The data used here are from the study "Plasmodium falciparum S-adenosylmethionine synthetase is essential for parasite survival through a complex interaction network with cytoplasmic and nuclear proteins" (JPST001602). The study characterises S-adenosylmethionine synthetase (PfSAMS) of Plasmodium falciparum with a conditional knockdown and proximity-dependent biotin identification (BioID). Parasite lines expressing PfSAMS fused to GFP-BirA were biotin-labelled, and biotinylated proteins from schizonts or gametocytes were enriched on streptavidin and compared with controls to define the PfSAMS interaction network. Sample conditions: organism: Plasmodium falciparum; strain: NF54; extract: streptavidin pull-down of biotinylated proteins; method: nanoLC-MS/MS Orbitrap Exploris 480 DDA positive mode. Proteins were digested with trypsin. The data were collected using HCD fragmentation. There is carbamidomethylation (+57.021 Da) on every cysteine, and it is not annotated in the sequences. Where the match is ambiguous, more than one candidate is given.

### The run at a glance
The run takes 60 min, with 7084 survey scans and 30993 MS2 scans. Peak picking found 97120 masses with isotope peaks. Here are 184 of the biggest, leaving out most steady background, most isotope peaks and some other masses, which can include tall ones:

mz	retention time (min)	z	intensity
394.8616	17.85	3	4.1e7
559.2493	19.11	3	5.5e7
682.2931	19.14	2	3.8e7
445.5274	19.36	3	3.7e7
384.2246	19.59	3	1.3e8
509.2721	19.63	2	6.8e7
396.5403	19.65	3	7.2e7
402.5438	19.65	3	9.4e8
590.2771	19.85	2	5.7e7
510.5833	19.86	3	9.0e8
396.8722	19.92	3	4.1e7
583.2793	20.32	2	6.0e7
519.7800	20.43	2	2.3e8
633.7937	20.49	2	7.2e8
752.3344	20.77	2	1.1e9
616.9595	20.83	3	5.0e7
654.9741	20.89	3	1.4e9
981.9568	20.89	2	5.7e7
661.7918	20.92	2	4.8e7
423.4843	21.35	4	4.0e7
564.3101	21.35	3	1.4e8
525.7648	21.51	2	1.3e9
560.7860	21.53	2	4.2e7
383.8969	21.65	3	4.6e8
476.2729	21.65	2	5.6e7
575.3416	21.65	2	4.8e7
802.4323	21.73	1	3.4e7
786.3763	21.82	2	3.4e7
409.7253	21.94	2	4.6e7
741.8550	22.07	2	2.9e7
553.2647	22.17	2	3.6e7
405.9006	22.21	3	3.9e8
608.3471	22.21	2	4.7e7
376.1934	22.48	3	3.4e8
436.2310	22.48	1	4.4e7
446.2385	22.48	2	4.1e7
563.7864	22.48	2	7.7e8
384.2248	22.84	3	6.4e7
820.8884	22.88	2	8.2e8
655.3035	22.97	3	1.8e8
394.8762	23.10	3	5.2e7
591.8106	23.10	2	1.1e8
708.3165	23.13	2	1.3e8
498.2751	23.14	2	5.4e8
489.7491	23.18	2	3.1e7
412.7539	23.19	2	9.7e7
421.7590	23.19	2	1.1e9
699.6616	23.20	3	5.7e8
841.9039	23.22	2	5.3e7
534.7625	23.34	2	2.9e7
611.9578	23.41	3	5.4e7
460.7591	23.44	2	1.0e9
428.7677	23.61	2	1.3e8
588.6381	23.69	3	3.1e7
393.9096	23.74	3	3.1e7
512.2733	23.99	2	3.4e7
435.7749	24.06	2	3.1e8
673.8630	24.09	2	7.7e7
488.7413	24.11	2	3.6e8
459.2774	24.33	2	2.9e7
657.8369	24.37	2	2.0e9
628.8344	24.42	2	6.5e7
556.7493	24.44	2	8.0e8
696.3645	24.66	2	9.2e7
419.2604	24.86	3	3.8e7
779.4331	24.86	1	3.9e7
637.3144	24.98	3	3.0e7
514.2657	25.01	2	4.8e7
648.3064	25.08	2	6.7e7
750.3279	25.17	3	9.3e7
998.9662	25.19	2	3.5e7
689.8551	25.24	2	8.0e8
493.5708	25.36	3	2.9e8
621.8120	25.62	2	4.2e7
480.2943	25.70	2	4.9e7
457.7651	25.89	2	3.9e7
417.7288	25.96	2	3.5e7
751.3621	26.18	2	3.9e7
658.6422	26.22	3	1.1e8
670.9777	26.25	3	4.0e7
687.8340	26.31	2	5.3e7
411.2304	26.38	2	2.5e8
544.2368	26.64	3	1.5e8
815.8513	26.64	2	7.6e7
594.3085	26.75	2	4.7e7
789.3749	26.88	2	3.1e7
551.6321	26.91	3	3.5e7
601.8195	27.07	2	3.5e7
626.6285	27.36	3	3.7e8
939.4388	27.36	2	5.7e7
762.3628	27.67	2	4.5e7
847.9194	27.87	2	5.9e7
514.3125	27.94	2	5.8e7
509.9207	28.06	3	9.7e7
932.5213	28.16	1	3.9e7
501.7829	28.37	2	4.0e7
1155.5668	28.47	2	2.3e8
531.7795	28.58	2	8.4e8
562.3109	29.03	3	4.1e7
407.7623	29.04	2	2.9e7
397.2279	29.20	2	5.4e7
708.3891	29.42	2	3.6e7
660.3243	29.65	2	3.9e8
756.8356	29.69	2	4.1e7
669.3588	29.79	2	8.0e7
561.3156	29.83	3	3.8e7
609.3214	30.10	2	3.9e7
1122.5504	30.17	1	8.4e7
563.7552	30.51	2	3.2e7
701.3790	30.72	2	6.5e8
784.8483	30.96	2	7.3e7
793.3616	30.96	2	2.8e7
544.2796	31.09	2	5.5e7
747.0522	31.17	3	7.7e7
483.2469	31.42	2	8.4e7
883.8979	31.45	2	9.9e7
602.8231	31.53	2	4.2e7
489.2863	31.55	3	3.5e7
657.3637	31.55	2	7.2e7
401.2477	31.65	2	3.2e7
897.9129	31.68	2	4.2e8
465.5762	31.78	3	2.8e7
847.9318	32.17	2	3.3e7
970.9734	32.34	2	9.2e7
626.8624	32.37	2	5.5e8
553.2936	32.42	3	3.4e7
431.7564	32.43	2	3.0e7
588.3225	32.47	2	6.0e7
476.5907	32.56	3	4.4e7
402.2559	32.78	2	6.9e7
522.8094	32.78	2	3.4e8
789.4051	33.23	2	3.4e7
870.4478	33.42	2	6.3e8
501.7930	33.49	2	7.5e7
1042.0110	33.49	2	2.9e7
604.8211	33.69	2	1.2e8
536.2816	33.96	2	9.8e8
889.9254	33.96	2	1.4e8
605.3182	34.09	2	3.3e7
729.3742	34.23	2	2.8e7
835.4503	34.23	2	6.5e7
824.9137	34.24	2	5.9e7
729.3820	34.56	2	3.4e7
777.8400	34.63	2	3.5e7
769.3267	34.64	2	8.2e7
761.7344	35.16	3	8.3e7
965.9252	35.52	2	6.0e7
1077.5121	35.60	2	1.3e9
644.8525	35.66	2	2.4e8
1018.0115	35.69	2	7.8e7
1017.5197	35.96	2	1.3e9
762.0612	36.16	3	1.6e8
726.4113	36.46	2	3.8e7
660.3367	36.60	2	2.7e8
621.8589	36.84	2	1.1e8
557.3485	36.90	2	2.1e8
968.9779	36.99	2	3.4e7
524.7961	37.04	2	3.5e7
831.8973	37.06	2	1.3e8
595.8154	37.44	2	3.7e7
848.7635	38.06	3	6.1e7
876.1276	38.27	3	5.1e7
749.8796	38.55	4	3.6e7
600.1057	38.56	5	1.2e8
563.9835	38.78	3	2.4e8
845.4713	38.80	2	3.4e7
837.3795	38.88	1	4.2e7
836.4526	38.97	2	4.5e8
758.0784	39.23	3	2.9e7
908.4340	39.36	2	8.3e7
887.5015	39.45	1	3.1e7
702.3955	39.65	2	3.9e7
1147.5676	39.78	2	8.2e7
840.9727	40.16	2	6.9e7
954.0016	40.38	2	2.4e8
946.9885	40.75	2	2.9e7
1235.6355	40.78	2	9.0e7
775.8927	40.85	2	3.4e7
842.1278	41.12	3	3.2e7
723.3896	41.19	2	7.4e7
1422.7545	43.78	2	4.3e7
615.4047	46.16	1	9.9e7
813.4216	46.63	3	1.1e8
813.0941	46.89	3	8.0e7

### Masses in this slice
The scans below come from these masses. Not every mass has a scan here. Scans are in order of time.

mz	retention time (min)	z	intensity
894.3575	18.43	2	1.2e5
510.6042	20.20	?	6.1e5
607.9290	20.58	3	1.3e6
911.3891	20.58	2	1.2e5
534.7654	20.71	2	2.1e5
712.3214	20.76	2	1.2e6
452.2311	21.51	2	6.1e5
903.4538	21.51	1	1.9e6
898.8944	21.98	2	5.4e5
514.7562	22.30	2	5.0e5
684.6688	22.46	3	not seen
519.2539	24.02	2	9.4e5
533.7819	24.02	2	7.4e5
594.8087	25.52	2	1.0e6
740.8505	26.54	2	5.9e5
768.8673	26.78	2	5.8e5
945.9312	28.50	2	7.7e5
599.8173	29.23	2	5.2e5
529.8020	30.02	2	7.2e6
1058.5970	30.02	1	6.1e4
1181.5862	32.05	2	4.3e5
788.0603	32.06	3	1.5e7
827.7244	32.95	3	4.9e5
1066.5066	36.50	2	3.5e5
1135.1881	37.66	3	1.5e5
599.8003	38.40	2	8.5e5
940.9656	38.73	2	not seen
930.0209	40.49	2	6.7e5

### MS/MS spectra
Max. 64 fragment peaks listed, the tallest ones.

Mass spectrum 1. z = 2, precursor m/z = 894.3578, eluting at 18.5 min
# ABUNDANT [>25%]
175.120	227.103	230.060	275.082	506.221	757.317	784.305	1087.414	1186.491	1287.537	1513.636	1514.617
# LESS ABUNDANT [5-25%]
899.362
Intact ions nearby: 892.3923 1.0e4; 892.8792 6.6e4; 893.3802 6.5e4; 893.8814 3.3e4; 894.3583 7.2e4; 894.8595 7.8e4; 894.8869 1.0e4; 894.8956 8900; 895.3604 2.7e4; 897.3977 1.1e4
Peptide call: CNPETVSTDYDESDR (prob. 0.99)
Labelled peaks:
175.12	y1
506.22	y4
784.31	y6
1087.41	y9
1186.49	y10
1287.54	y11
1513.64	y13
757.32	y13^2+
275.08	b2
227.10	int. PE

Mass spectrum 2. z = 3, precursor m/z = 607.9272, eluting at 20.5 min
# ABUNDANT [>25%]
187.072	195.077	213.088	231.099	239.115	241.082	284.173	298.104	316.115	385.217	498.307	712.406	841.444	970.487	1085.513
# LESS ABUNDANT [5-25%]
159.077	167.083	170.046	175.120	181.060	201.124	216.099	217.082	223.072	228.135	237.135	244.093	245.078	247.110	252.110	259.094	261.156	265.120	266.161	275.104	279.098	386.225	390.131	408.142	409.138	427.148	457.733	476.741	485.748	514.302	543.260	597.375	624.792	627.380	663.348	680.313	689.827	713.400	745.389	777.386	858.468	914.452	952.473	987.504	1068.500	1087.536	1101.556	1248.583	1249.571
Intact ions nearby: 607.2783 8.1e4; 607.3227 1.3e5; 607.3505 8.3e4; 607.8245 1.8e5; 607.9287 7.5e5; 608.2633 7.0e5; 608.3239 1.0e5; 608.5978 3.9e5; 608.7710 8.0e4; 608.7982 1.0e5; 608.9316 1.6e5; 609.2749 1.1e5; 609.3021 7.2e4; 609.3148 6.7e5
Peptide call: EEGEEYDEEDVITHK (prob. 0.99)
Labelled peaks:
284.17	y2
385.22	y3
498.31	y4
597.38	y5
712.41	y6
841.44	y7
970.49	y8
485.75	y8^2+
1085.51	y9
543.26	y9^2+
1248.58	y10
624.79	y10^2+
259.09	b2
316.12	b3
266.16	y2-H2O
952.47	y8-H2O
476.74	y8-H2O^2+
680.31	y11-H2O^2+
241.08	b2-H2O
298.10	b3-H2O
427.15	b4-H2O
231.10	a2
159.08	int. EG-CO
187.07	int. EG
217.08	int. DE-CO
239.12	int. TH
245.08	int. DE
279.10	int. YD
390.13	int. EYD-H2O
408.14	int. EYD

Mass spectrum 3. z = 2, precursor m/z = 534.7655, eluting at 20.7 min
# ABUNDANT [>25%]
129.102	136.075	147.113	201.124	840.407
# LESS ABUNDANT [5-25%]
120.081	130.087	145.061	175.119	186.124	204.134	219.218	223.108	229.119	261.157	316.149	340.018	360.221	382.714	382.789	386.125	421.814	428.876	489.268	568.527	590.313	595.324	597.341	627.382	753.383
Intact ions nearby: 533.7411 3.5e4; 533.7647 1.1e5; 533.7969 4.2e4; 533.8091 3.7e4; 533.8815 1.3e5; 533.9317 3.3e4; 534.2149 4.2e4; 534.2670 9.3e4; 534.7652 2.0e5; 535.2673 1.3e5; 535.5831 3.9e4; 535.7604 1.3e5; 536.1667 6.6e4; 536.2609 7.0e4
Peptide call: DLSYTEGVGK (prob. 0.99)
Labelled peaks:
147.11	y1
204.13	y2
360.22	y4
489.27	y5
590.31	y6
753.38	y7
840.41	y8
229.12	b2
316.15	b3
129.10	y1-H2O
130.09	y1-NH3
186.12	y2-H2O
201.12	a2
136.08	imm. Y

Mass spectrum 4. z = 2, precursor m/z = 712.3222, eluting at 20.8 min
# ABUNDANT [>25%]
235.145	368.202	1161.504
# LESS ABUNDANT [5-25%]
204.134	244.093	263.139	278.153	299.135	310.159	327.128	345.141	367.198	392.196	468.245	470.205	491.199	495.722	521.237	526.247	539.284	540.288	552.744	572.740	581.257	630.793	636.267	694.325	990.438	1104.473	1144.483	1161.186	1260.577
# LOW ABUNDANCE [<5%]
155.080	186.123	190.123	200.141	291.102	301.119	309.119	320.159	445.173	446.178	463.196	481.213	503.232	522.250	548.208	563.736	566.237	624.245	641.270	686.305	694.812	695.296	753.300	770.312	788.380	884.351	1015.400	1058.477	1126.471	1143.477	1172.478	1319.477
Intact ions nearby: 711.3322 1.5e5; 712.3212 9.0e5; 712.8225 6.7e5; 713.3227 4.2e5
Peptide call: YVGNK(+226.08)DENMK (prob. 0.90)
Labelled peaks:
278.15	y2
392.20	y3
521.24	y4
636.27	y5
990.44	y6
495.72	y6^2+
1104.47	y7
552.74	y7^2+
1161.50	y8
581.26	y8^2+
1260.58	y9
630.79	y9^2+
263.14	b2
320.16	b3
788.38	b5
503.23	y4-H2O
1143.48	y8-H2O
1144.48	y8-NH3
572.74	y8-NH3^2+
235.15	a2
244.09	int. EN
470.21	int. K(+226.08)D
526.25	int. GNK(+226.08)
641.27	int. GNK(+226.08)D

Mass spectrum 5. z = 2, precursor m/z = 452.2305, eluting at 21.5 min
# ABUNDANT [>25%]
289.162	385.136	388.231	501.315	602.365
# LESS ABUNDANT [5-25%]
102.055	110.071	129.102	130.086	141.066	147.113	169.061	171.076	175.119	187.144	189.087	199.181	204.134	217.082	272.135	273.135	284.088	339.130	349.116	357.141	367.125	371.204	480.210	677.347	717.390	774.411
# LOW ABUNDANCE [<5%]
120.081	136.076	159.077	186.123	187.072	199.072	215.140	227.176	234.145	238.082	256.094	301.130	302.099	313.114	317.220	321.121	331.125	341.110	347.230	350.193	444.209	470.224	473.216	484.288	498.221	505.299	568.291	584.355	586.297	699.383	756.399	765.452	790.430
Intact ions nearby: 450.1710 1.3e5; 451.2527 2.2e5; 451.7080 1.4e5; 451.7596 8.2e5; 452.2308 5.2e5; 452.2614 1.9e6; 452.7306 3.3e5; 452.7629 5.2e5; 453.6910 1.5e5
Peptide call: EGDTLVNR (prob. 0.99)
Labelled peaks:
175.12	y1
289.16	y2
388.23	y3
501.32	y4
602.37	y5
717.39	y6
774.41	y7
187.07	b2
302.10	b3
272.14	y2-NH3
371.20	y3-NH3
484.29	y4-NH3
584.36	y5-H2O
699.38	y6-H2O
350.19	y6-H2O^2+
756.40	y7-H2O
169.06	b2-H2O
284.09	b3-H2O
385.14	b4-H2O
498.22	b5-H2O
102.06	a1
159.08	a2
187.14	int. TL-CO
189.09	int. DT-CO
199.07	int. DT-H2O
215.14	int. TL
217.08	int. DT

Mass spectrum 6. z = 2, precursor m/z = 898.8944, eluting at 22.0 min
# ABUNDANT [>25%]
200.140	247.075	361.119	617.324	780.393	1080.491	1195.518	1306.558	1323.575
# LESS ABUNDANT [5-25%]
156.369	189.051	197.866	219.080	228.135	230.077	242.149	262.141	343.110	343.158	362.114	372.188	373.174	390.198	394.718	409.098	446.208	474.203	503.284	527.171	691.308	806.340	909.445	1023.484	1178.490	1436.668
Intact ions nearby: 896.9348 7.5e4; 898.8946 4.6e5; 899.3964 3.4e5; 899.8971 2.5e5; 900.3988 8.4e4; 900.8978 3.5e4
Peptide call: MDNLQDGNEYNLQDK (prob. 0.99)
Labelled peaks:
262.14	y2
390.20	y3
503.28	y4
617.32	y5
780.39	y6
909.45	y7
1023.48	y8
1080.49	y9
1195.52	y10
1323.58	y11
1436.67	y12
247.08	b2
361.12	b3
474.20	b4
372.19	y3-H2O
373.17	y3-NH3
446.21	y7-H2O^2+
1178.49	y10-NH3
1306.56	y11-NH3
343.11	b3-H2O
219.08	a2
200.14	int. NL-CO
228.14	int. NL
230.08	int. DN
242.15	int. LQ

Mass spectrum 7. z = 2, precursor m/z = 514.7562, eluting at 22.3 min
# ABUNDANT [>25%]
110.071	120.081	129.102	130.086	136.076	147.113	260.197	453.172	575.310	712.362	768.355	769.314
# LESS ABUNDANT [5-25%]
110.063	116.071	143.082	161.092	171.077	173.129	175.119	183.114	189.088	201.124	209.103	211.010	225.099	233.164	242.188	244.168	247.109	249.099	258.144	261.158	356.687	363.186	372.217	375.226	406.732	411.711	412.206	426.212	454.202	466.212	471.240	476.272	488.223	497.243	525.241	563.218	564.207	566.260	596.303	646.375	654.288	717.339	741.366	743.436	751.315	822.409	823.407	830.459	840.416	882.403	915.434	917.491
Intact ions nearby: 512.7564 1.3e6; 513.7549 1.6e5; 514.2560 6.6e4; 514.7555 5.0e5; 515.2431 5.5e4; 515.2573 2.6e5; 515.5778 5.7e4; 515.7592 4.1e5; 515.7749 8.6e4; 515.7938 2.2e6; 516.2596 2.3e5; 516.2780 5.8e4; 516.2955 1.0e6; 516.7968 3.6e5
Peptide call: KYM(+15.99)NTDIK (prob. 0.40); else SGEKHDDIK (prob. 0.15); else something unlisted (prob. 0.45)
Another sequence also explains some of the peaks.
Labelled peaks, taking the likeliest candidate:
147.11	y1
260.20	y2
375.23	y3
476.27	y4
654.29	b5
769.31	b6
882.40	b7
129.10	y1-H2O
130.09	y1-NH3
242.19	y2-H2O
751.32	b6-H2O
136.08	imm. Y

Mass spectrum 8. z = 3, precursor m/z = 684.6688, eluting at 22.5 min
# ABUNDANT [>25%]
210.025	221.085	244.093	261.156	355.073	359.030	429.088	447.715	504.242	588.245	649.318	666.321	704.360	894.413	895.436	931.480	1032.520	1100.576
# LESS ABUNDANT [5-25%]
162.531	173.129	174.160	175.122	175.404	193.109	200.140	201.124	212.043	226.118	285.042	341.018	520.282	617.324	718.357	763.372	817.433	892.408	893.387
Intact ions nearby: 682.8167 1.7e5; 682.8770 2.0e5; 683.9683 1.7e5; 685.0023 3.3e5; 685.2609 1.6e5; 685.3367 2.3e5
Peptide call: KYDIENEQTNLSINENK (prob. 0.99)
Labelled peaks:
261.16	y2
504.24	y4
617.32	y5
704.36	y6
817.43	y7
931.48	y8
1032.52	y9
520.28	b4
649.32	b5
763.37	b6
892.41	b7
666.32	b11-NH3^2+

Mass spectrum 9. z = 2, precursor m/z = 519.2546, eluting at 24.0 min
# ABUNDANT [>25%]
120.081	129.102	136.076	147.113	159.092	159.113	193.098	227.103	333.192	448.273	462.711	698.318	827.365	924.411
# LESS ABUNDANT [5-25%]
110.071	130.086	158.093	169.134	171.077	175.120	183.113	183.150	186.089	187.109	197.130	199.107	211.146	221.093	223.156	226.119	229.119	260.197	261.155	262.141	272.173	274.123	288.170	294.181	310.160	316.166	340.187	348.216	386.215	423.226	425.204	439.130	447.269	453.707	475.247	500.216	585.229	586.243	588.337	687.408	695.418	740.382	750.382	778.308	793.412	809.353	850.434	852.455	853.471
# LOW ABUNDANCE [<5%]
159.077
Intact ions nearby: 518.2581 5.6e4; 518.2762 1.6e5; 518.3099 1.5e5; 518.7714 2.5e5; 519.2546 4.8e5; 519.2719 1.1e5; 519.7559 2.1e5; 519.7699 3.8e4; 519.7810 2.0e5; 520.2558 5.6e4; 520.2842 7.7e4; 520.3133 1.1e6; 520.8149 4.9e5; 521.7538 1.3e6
Peptide call: LPEICYDK (prob. 0.99)
Labelled peaks:
147.11	y1
262.14	y2
425.20	y3
585.23	y4
698.32	y5
827.37	y6
924.41	y7
462.71	y7^2+
211.15	b2
340.19	b3
129.10	y1-H2O
130.09	y1-NH3
809.35	y6-H2O
453.71	y7-H2O^2+
183.15	a2
439.13	int. CYD
500.22	int. PEIC
778.31	int. PEICYD
136.08	imm. Y

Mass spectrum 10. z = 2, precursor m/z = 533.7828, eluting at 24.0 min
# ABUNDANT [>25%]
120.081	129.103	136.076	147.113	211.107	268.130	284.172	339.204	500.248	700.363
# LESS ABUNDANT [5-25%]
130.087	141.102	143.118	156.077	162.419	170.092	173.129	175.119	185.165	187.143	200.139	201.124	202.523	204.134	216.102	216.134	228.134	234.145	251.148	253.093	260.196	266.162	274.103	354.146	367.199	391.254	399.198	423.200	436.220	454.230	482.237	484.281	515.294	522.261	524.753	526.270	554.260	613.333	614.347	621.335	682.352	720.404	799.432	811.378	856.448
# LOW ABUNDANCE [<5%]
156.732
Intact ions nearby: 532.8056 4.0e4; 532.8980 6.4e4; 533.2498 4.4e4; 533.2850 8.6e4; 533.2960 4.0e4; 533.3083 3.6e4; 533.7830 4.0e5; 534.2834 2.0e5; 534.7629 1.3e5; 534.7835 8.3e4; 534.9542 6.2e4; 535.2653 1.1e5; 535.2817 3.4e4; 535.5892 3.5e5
Peptide call: IN(-17.03)GVSITDHK (prob. 0.75); else something unlisted (prob. 0.25)
Labelled peaks:
147.11	y1
284.17	y2
399.20	y3
500.25	y4
613.33	y5
700.36	y6
799.43	y7
856.45	y8
211.11	b2
268.13	b3
367.20	b4
454.23	b5
129.10	y1-H2O
130.09	y1-NH3
266.16	y2-H2O
482.24	y4-H2O
682.35	y6-H2O
436.22	b5-H2O
339.20	a4
173.13	int. SI-CO
201.12	int. SI
253.09	int. DH

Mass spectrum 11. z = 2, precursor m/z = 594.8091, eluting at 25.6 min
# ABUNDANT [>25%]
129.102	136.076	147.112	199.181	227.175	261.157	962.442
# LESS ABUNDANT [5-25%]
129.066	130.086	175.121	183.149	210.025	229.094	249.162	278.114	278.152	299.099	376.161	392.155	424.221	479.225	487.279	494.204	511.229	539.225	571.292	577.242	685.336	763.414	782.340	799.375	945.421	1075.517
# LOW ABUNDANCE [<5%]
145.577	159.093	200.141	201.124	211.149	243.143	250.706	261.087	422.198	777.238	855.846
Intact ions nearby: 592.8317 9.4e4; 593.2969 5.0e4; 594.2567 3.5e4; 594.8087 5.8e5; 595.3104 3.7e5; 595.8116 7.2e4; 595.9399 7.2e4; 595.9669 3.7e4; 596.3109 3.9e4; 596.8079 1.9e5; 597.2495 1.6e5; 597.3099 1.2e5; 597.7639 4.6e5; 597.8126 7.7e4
Peptide call: ILYNNFYNK (prob. 0.99)
Labelled peaks:
147.11	y1
261.16	y2
424.22	y3
571.29	y4
685.34	y5
799.38	y6
962.44	y7
1075.52	y8
227.18	b2
129.10	y1-H2O
130.09	y1-NH3
782.34	y6-NH3
945.42	y7-NH3
199.18	a2
229.09	int. NN
278.11	int. YN
376.16	int. NNF
392.16	int. YNN
539.23	int. YNNF
136.08	imm. Y

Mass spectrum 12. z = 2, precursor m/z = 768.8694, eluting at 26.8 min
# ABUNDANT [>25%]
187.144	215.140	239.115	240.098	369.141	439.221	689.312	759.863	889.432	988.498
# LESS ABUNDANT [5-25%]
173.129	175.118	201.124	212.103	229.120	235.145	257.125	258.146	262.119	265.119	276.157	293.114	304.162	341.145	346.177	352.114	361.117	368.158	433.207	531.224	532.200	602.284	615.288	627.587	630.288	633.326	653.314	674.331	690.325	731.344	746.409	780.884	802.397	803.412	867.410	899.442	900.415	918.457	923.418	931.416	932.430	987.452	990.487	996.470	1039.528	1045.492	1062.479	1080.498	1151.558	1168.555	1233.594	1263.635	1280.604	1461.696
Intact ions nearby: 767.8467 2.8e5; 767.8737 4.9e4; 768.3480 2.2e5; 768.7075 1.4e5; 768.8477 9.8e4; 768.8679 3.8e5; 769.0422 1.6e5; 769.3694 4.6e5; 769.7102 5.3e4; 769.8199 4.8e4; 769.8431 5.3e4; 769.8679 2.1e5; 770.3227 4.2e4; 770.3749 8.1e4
Peptide call: QQEYVSLSYYEK (prob. 0.99)
Labelled peaks:
276.16	y2
439.22	y3
602.28	y4
689.31	y5
802.40	y6
889.43	y7
988.50	y8
1151.56	y9
1280.60	y10
257.13	b2
258.15	y2-H2O
239.12	b2-H2O
240.10	b2-NH3
368.16	b3-H2O
369.14	b3-NH3
531.22	b4-H2O
532.20	b4-NH3
630.29	b5-H2O
1080.50	b9-H2O
759.86	parent-H2O^2+
173.13	int. SL-CO
201.12	int. SL
265.12	int. EY-CO
293.11	int. EY

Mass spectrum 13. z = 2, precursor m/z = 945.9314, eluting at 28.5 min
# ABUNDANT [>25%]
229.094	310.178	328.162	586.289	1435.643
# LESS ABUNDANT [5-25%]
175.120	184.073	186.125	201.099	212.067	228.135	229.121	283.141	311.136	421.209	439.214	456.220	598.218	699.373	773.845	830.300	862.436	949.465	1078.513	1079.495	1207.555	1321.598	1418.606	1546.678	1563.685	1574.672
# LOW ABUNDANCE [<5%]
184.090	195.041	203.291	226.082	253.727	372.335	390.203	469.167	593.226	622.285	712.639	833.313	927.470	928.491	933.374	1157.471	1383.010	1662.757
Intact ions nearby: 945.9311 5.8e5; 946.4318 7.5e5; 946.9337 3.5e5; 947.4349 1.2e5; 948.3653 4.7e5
Peptide call: NNVQNNEESYIFEYK (prob. 0.99)
Labelled peaks:
310.18	y2
586.29	y4
699.37	y5
862.44	y6
949.47	y7
1078.51	y8
1207.56	y9
1321.60	y10
1435.64	y11
1662.76	y13
229.09	b2
328.16	b3
456.22	b4
421.21	y3-H2O
1418.61	y11-NH3
1546.68	y12-NH3
773.85	y12-NH3^2+
212.07	b2-NH3
311.14	b3-NH3
201.10	a2
228.14	int. VQ
390.20	int. IFE

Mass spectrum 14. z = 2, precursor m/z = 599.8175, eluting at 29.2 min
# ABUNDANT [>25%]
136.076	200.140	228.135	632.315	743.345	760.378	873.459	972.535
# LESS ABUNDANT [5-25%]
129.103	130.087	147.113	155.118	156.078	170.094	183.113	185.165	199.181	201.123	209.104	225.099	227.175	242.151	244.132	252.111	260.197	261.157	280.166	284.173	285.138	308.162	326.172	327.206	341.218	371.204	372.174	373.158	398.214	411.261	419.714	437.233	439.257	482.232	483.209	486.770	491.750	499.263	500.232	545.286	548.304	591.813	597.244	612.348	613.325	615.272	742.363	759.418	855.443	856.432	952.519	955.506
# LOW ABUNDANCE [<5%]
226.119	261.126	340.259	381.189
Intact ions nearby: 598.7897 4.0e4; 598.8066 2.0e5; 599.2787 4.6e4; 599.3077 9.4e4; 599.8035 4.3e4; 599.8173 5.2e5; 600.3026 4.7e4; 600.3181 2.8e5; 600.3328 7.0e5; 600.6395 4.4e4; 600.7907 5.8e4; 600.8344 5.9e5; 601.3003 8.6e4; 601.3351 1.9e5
Peptide call: (-17.03)-QTLLQSFHNK (prob. 0.99)
Labelled peaks:
147.11	y1
261.16	y2
398.21	y3
545.29	y4
632.32	y5
760.38	y6
873.46	y7
437.23	y7^2+
326.17	b3
439.26	b4
129.10	y1-H2O
130.09	y1-NH3
244.13	y2-NH3
381.19	y3-NH3
742.36	y6-H2O
743.35	y6-NH3
372.17	y6-NH3^2+
855.44	y7-H2O
856.43	y7-NH3
308.16	b3-H2O
411.26	a4
Probably co-isolated: NLVNFLQSHK (2+), giving b2 228.14, y2 284.17, b3 327.21, y3 371.20, y4 499.26, y5 612.35, y6 759.42, y8 972.54

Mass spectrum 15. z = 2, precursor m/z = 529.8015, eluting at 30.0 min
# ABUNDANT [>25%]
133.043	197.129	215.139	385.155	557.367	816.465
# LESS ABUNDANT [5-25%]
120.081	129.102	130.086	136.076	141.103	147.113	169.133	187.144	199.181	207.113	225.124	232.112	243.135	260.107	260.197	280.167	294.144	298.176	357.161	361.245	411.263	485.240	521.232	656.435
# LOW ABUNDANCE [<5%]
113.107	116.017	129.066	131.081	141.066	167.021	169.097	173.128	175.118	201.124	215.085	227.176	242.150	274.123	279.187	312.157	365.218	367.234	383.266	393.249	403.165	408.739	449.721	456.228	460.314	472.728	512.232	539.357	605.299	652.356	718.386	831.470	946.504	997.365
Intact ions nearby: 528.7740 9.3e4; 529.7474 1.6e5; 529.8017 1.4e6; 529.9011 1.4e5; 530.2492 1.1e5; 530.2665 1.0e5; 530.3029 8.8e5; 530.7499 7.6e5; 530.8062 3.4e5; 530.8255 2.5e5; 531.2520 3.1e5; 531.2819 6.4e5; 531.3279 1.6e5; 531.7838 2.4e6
Peptide call: ELCVPVTIK (prob. 0.99)
Labelled peaks:
147.11	y1
260.20	y2
361.25	y3
460.31	y4
557.37	y5
279.19	y5^2+
656.44	y6
816.47	y7
408.74	y7^2+
243.14	b2
403.17	b3
129.10	y1-H2O
130.09	y1-NH3
539.36	y5-H2O
225.12	b2-H2O
385.16	b3-H2O
215.14	a2
169.13	int. VP-CO
173.13	int. VT-CO
197.13	int. VP
201.12	int. VT
232.11	int. CV-CO
260.11	int. CV
274.12	int. LC
280.17	int. PVT-H2O
298.18	int. PVT
357.16	int. CVP
411.26	int. PVTI
456.23	int. CVPV
133.04	imm. C(cam)

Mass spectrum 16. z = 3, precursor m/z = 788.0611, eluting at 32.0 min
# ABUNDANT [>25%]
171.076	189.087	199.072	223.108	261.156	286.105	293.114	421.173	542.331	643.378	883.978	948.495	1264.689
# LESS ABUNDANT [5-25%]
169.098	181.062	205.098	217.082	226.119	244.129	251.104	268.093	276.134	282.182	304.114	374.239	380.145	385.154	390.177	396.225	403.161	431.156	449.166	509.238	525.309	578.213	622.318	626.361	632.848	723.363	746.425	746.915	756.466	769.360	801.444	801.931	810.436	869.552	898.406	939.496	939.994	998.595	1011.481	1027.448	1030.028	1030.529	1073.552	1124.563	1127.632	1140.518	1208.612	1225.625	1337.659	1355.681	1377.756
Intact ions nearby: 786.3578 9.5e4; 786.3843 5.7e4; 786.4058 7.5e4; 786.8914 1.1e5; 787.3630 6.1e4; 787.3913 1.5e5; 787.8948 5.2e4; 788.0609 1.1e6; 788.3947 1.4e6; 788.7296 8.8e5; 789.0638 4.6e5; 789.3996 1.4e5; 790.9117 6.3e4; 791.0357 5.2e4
Peptide call: ESSYEFQNIHEEILTPALNK (prob. 0.99)
Labelled peaks:
261.16	y2
374.24	y3
542.33	y5
643.38	y6
756.47	y7
869.55	y8
998.60	y9
1127.63	y10
1264.69	y11
632.85	y11^2+
1377.76	y12
810.44	y14^2+
883.98	y15^2+
948.50	y16^2+
1030.03	y17^2+
1073.55	y18^2+
217.08	b2
304.11	b3
244.13	y2-NH3
525.31	y5-NH3
801.44	y14-H2O^2+
801.93	y14-NH3^2+
939.50	y16-H2O^2+
939.99	y16-NH3^2+
199.07	b2-H2O
286.11	b3-H2O
449.17	b4-H2O
578.21	b5-H2O
189.09	a2
169.10	int. PA
223.11	int. SY-CO
251.10	int. SY
276.13	int. FQ
282.18	int. PAL
293.11	int. YE
380.15	int. SYE
390.18	int. FQN
396.23	int. PALN
509.24	int. IHEE
1030.53	y17^2+ iso1

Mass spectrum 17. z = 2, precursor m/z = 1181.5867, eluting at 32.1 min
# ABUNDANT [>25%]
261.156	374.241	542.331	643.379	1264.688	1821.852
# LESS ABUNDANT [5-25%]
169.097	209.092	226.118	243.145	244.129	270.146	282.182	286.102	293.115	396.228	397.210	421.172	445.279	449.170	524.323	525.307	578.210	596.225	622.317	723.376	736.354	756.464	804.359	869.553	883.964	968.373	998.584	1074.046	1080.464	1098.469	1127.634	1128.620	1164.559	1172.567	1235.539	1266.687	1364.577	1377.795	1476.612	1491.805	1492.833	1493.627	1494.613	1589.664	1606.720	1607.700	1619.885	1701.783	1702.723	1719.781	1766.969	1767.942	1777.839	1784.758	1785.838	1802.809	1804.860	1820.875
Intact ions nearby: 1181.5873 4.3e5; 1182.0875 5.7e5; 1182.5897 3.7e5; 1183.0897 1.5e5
The same neutral mass as scan 16, in a different charge state and at about the same time. Recurring here: scan 16's y5, y6, y7, y8, y9, y10, y11 and y15^2+.
Peptide call: ESSYEFQNIHEEILTPALNK (prob. 0.99)
Labelled peaks:
261.16	y2
374.24	y3
445.28	y4
542.33	y5
643.38	y6
756.46	y7
869.55	y8
998.58	y9
1127.63	y10
1264.69	y11
1377.80	y12
1491.81	y13
1619.89	y14
1766.97	y15
883.96	y15^2+
596.23	b5
1098.47	b9
1235.54	b10
1364.58	b11
1493.63	b12
1606.72	b13
1719.78	b14
243.15	y2-H2O
244.13	y2-NH3
525.31	y5-NH3
286.10	b3-H2O
449.17	b4-H2O
578.21	b5-H2O
968.37	b8-NH3
1080.46	b9-H2O
1476.61	b12-NH3
1589.66	b13-NH3
1701.78	b14-H2O
1802.81	b15-H2O
1172.57	parent-H2O^2+
169.10	int. PA
270.15	int. TPA
282.18	int. PAL
293.12	int. YE
396.23	int. PALN

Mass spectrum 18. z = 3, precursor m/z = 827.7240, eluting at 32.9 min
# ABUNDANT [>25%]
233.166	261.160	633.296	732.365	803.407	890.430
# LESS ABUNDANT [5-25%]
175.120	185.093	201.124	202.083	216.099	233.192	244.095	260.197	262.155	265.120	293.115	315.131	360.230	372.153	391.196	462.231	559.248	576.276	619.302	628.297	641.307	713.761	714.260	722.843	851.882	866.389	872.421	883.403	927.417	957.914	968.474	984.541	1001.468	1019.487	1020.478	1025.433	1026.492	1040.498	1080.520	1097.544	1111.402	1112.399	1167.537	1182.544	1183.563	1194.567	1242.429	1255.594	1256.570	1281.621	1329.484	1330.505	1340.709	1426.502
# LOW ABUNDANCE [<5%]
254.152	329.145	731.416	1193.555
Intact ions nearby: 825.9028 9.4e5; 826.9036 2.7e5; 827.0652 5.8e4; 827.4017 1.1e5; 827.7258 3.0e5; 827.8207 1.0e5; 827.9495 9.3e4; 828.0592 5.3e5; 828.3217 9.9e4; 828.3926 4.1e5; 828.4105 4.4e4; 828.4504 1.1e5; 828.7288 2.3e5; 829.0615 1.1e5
Peptide call: no confident match

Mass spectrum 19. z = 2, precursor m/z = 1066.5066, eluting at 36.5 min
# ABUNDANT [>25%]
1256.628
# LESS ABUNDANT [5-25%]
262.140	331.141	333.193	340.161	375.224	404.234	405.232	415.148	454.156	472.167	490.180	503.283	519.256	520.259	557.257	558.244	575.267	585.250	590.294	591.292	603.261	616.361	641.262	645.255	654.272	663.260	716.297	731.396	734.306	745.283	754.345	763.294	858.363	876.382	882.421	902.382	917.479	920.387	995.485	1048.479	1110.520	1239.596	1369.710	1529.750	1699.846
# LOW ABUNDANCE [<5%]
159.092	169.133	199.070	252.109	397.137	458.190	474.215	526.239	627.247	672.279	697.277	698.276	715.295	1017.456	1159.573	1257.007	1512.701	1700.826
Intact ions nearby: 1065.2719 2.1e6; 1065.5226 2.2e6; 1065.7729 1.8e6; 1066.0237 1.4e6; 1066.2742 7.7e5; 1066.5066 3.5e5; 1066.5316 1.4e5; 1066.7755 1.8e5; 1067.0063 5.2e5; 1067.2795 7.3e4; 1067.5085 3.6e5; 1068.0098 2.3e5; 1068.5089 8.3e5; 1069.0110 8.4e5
Peptide call: ESDTGLCLPNQWDLQLDK (prob. 0.99)
Labelled peaks:
262.14	y2
375.22	y3
503.28	y4
616.36	y5
731.40	y6
917.48	y7
1159.57	y9
1256.63	y10
1369.71	y11
1529.75	y12
1699.85	y14
490.18	b5
603.26	b6
763.29	b7
876.38	b8
1239.60	y10-NH3
1512.70	y12-NH3
199.07	b2-H2O
415.15	b4-H2O
472.17	b5-H2O
585.25	b6-H2O
745.28	b7-H2O
858.36	b8-H2O
575.27	a6
331.14	int. GLC
340.16	int. PNQ
526.24	int. PNQW
159.09	imm. W

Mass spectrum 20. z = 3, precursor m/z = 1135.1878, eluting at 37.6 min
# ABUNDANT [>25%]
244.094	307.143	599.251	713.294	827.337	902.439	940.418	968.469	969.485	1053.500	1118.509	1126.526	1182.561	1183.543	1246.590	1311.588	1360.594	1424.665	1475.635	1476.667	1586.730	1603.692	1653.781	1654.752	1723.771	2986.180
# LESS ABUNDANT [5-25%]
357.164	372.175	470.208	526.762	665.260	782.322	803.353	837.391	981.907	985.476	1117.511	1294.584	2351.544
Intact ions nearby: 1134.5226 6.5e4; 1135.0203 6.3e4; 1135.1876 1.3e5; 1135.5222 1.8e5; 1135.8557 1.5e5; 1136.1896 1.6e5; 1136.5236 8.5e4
Peptide call: IYSTSHNVTNENDQFTQLEELLNNEYCK (prob. 0.99)
Labelled peaks:
307.14	y2
470.21	y3
599.25	y4
713.29	y5
827.34	y6
940.42	y7
1053.50	y8
1182.56	y9
1311.59	y10
1424.67	y11
1653.78	y13
803.35	b7
902.44	b8
1117.51	b10
1246.59	b11
1360.59	b12
1475.64	b13
1603.69	b14
1294.58	y10-NH3
985.48	b9-H2O
244.09	int. NE
372.18	int. LEE

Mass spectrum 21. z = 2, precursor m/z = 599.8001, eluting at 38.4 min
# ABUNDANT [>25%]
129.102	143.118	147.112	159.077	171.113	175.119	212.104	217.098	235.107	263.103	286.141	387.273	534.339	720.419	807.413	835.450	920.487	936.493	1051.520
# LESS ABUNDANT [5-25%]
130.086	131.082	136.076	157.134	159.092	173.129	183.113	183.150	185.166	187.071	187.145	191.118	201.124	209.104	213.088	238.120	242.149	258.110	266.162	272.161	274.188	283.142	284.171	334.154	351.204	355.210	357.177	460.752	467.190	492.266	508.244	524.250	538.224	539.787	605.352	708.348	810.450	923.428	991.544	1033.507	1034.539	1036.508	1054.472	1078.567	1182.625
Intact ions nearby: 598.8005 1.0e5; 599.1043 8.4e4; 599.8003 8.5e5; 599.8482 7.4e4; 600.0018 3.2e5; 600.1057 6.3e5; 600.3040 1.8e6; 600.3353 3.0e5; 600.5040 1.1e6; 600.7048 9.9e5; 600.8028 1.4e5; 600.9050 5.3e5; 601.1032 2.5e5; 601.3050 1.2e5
Peptide call: FDTDWFIVR (prob. 0.99)
Labelled peaks:
175.12	y1
274.19	y2
387.27	y3
534.34	y4
720.42	y5
835.45	y6
936.49	y7
1051.52	y8
263.10	b2
1033.51	y8-H2O
235.11	a2
159.09	imm. W
Probably co-isolated: VADALTNAVAHVDDMPNALSALSDLHAHK (5+), giving y1 147.11, b2 171.11, y2 284.17, b3 286.14, y3 355.21, b4 357.18, y4 492.27, y5 605.35, y7 807.41, y10 1078.57

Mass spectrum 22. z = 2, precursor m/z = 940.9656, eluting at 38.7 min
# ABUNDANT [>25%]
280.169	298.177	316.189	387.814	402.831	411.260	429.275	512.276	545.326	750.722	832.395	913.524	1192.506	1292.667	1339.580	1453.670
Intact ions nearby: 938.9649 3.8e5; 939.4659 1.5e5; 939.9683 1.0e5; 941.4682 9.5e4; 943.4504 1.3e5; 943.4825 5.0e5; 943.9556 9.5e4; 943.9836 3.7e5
Peptide call: ITTLIFMNDGWDNNVK (prob. 0.90)
Labelled peaks:
832.40	y7
1192.51	y10
1339.58	y11
316.19	b3
429.28	b4
298.18	b3-H2O
411.26	b4-H2O

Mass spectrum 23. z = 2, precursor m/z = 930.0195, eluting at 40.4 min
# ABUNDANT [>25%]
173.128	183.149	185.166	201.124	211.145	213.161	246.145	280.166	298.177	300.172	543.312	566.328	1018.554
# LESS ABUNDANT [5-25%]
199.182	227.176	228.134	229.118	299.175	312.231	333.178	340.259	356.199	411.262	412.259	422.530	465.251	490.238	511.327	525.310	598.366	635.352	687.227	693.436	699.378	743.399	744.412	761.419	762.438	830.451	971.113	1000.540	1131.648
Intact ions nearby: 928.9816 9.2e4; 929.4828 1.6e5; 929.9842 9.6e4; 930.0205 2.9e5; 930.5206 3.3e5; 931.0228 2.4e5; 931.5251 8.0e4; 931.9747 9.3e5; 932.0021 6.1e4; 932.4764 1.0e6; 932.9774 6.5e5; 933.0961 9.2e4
Peptide call: VLVQASYSIGIANPISLN (prob. 0.99)
Labelled peaks:
246.15	y2
333.18	y3
543.31	y5
213.16	b2
312.23	b3
511.33	b5
598.37	b6
761.42	b7
1018.55	b10
1131.65	b11
228.13	y2-H2O
229.12	y2-NH3
525.31	y5-H2O
743.40	b7-H2O
830.45	b8-H2O
1000.54	b10-H2O
185.17	a2
173.13	int. SI-CO
183.15	int. PI-CO
201.12	int. SI
211.15	int. PI
280.17	int. PIS-H2O
298.18	int. PIS
411.26	int. PISL
412.26	int. LVQA

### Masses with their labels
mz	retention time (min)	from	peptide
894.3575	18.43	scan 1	CNPETVSTDYDESDR
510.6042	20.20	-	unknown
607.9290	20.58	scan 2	EEGEEYDEEDVITHK
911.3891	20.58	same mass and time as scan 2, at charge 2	EEGEEYDEEDVITHK
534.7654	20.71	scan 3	DLSYTEGVGK
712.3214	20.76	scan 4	YVGNK(+226.08)DENMK
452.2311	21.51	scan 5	EGDTLVNR
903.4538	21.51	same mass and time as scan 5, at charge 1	EGDTLVNR
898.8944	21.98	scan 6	MDNLQDGNEYNLQDK
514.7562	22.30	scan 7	KYM(+15.99)NTDIK (only a guess)
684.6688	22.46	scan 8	KYDIENEQTNLSINENK
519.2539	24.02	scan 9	LPEICYDK
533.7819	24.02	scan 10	IN(-17.03)GVSITDHK (uncertain)
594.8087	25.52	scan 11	ILYNNFYNK
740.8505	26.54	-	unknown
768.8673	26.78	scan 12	QQEYVSLSYYEK
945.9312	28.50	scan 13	NNVQNNEESYIFEYK
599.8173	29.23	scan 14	(-17.03)-QTLLQSFHNK
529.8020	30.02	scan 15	ELCVPVTIK
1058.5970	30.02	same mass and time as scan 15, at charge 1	ELCVPVTIK
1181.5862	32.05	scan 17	ESSYEFQNIHEEILTPALNK
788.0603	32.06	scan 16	ESSYEFQNIHEEILTPALNK
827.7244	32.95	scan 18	unknown
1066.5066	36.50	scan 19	ESDTGLCLPNQWDLQLDK
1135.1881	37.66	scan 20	IYSTSHNVTNENDQFTQLEELLNNEYCK
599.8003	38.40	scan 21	FDTDWFIVR
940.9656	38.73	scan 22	ITTLIFMNDGWDNNVK
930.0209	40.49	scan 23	VLVQASYSIGIANPISLN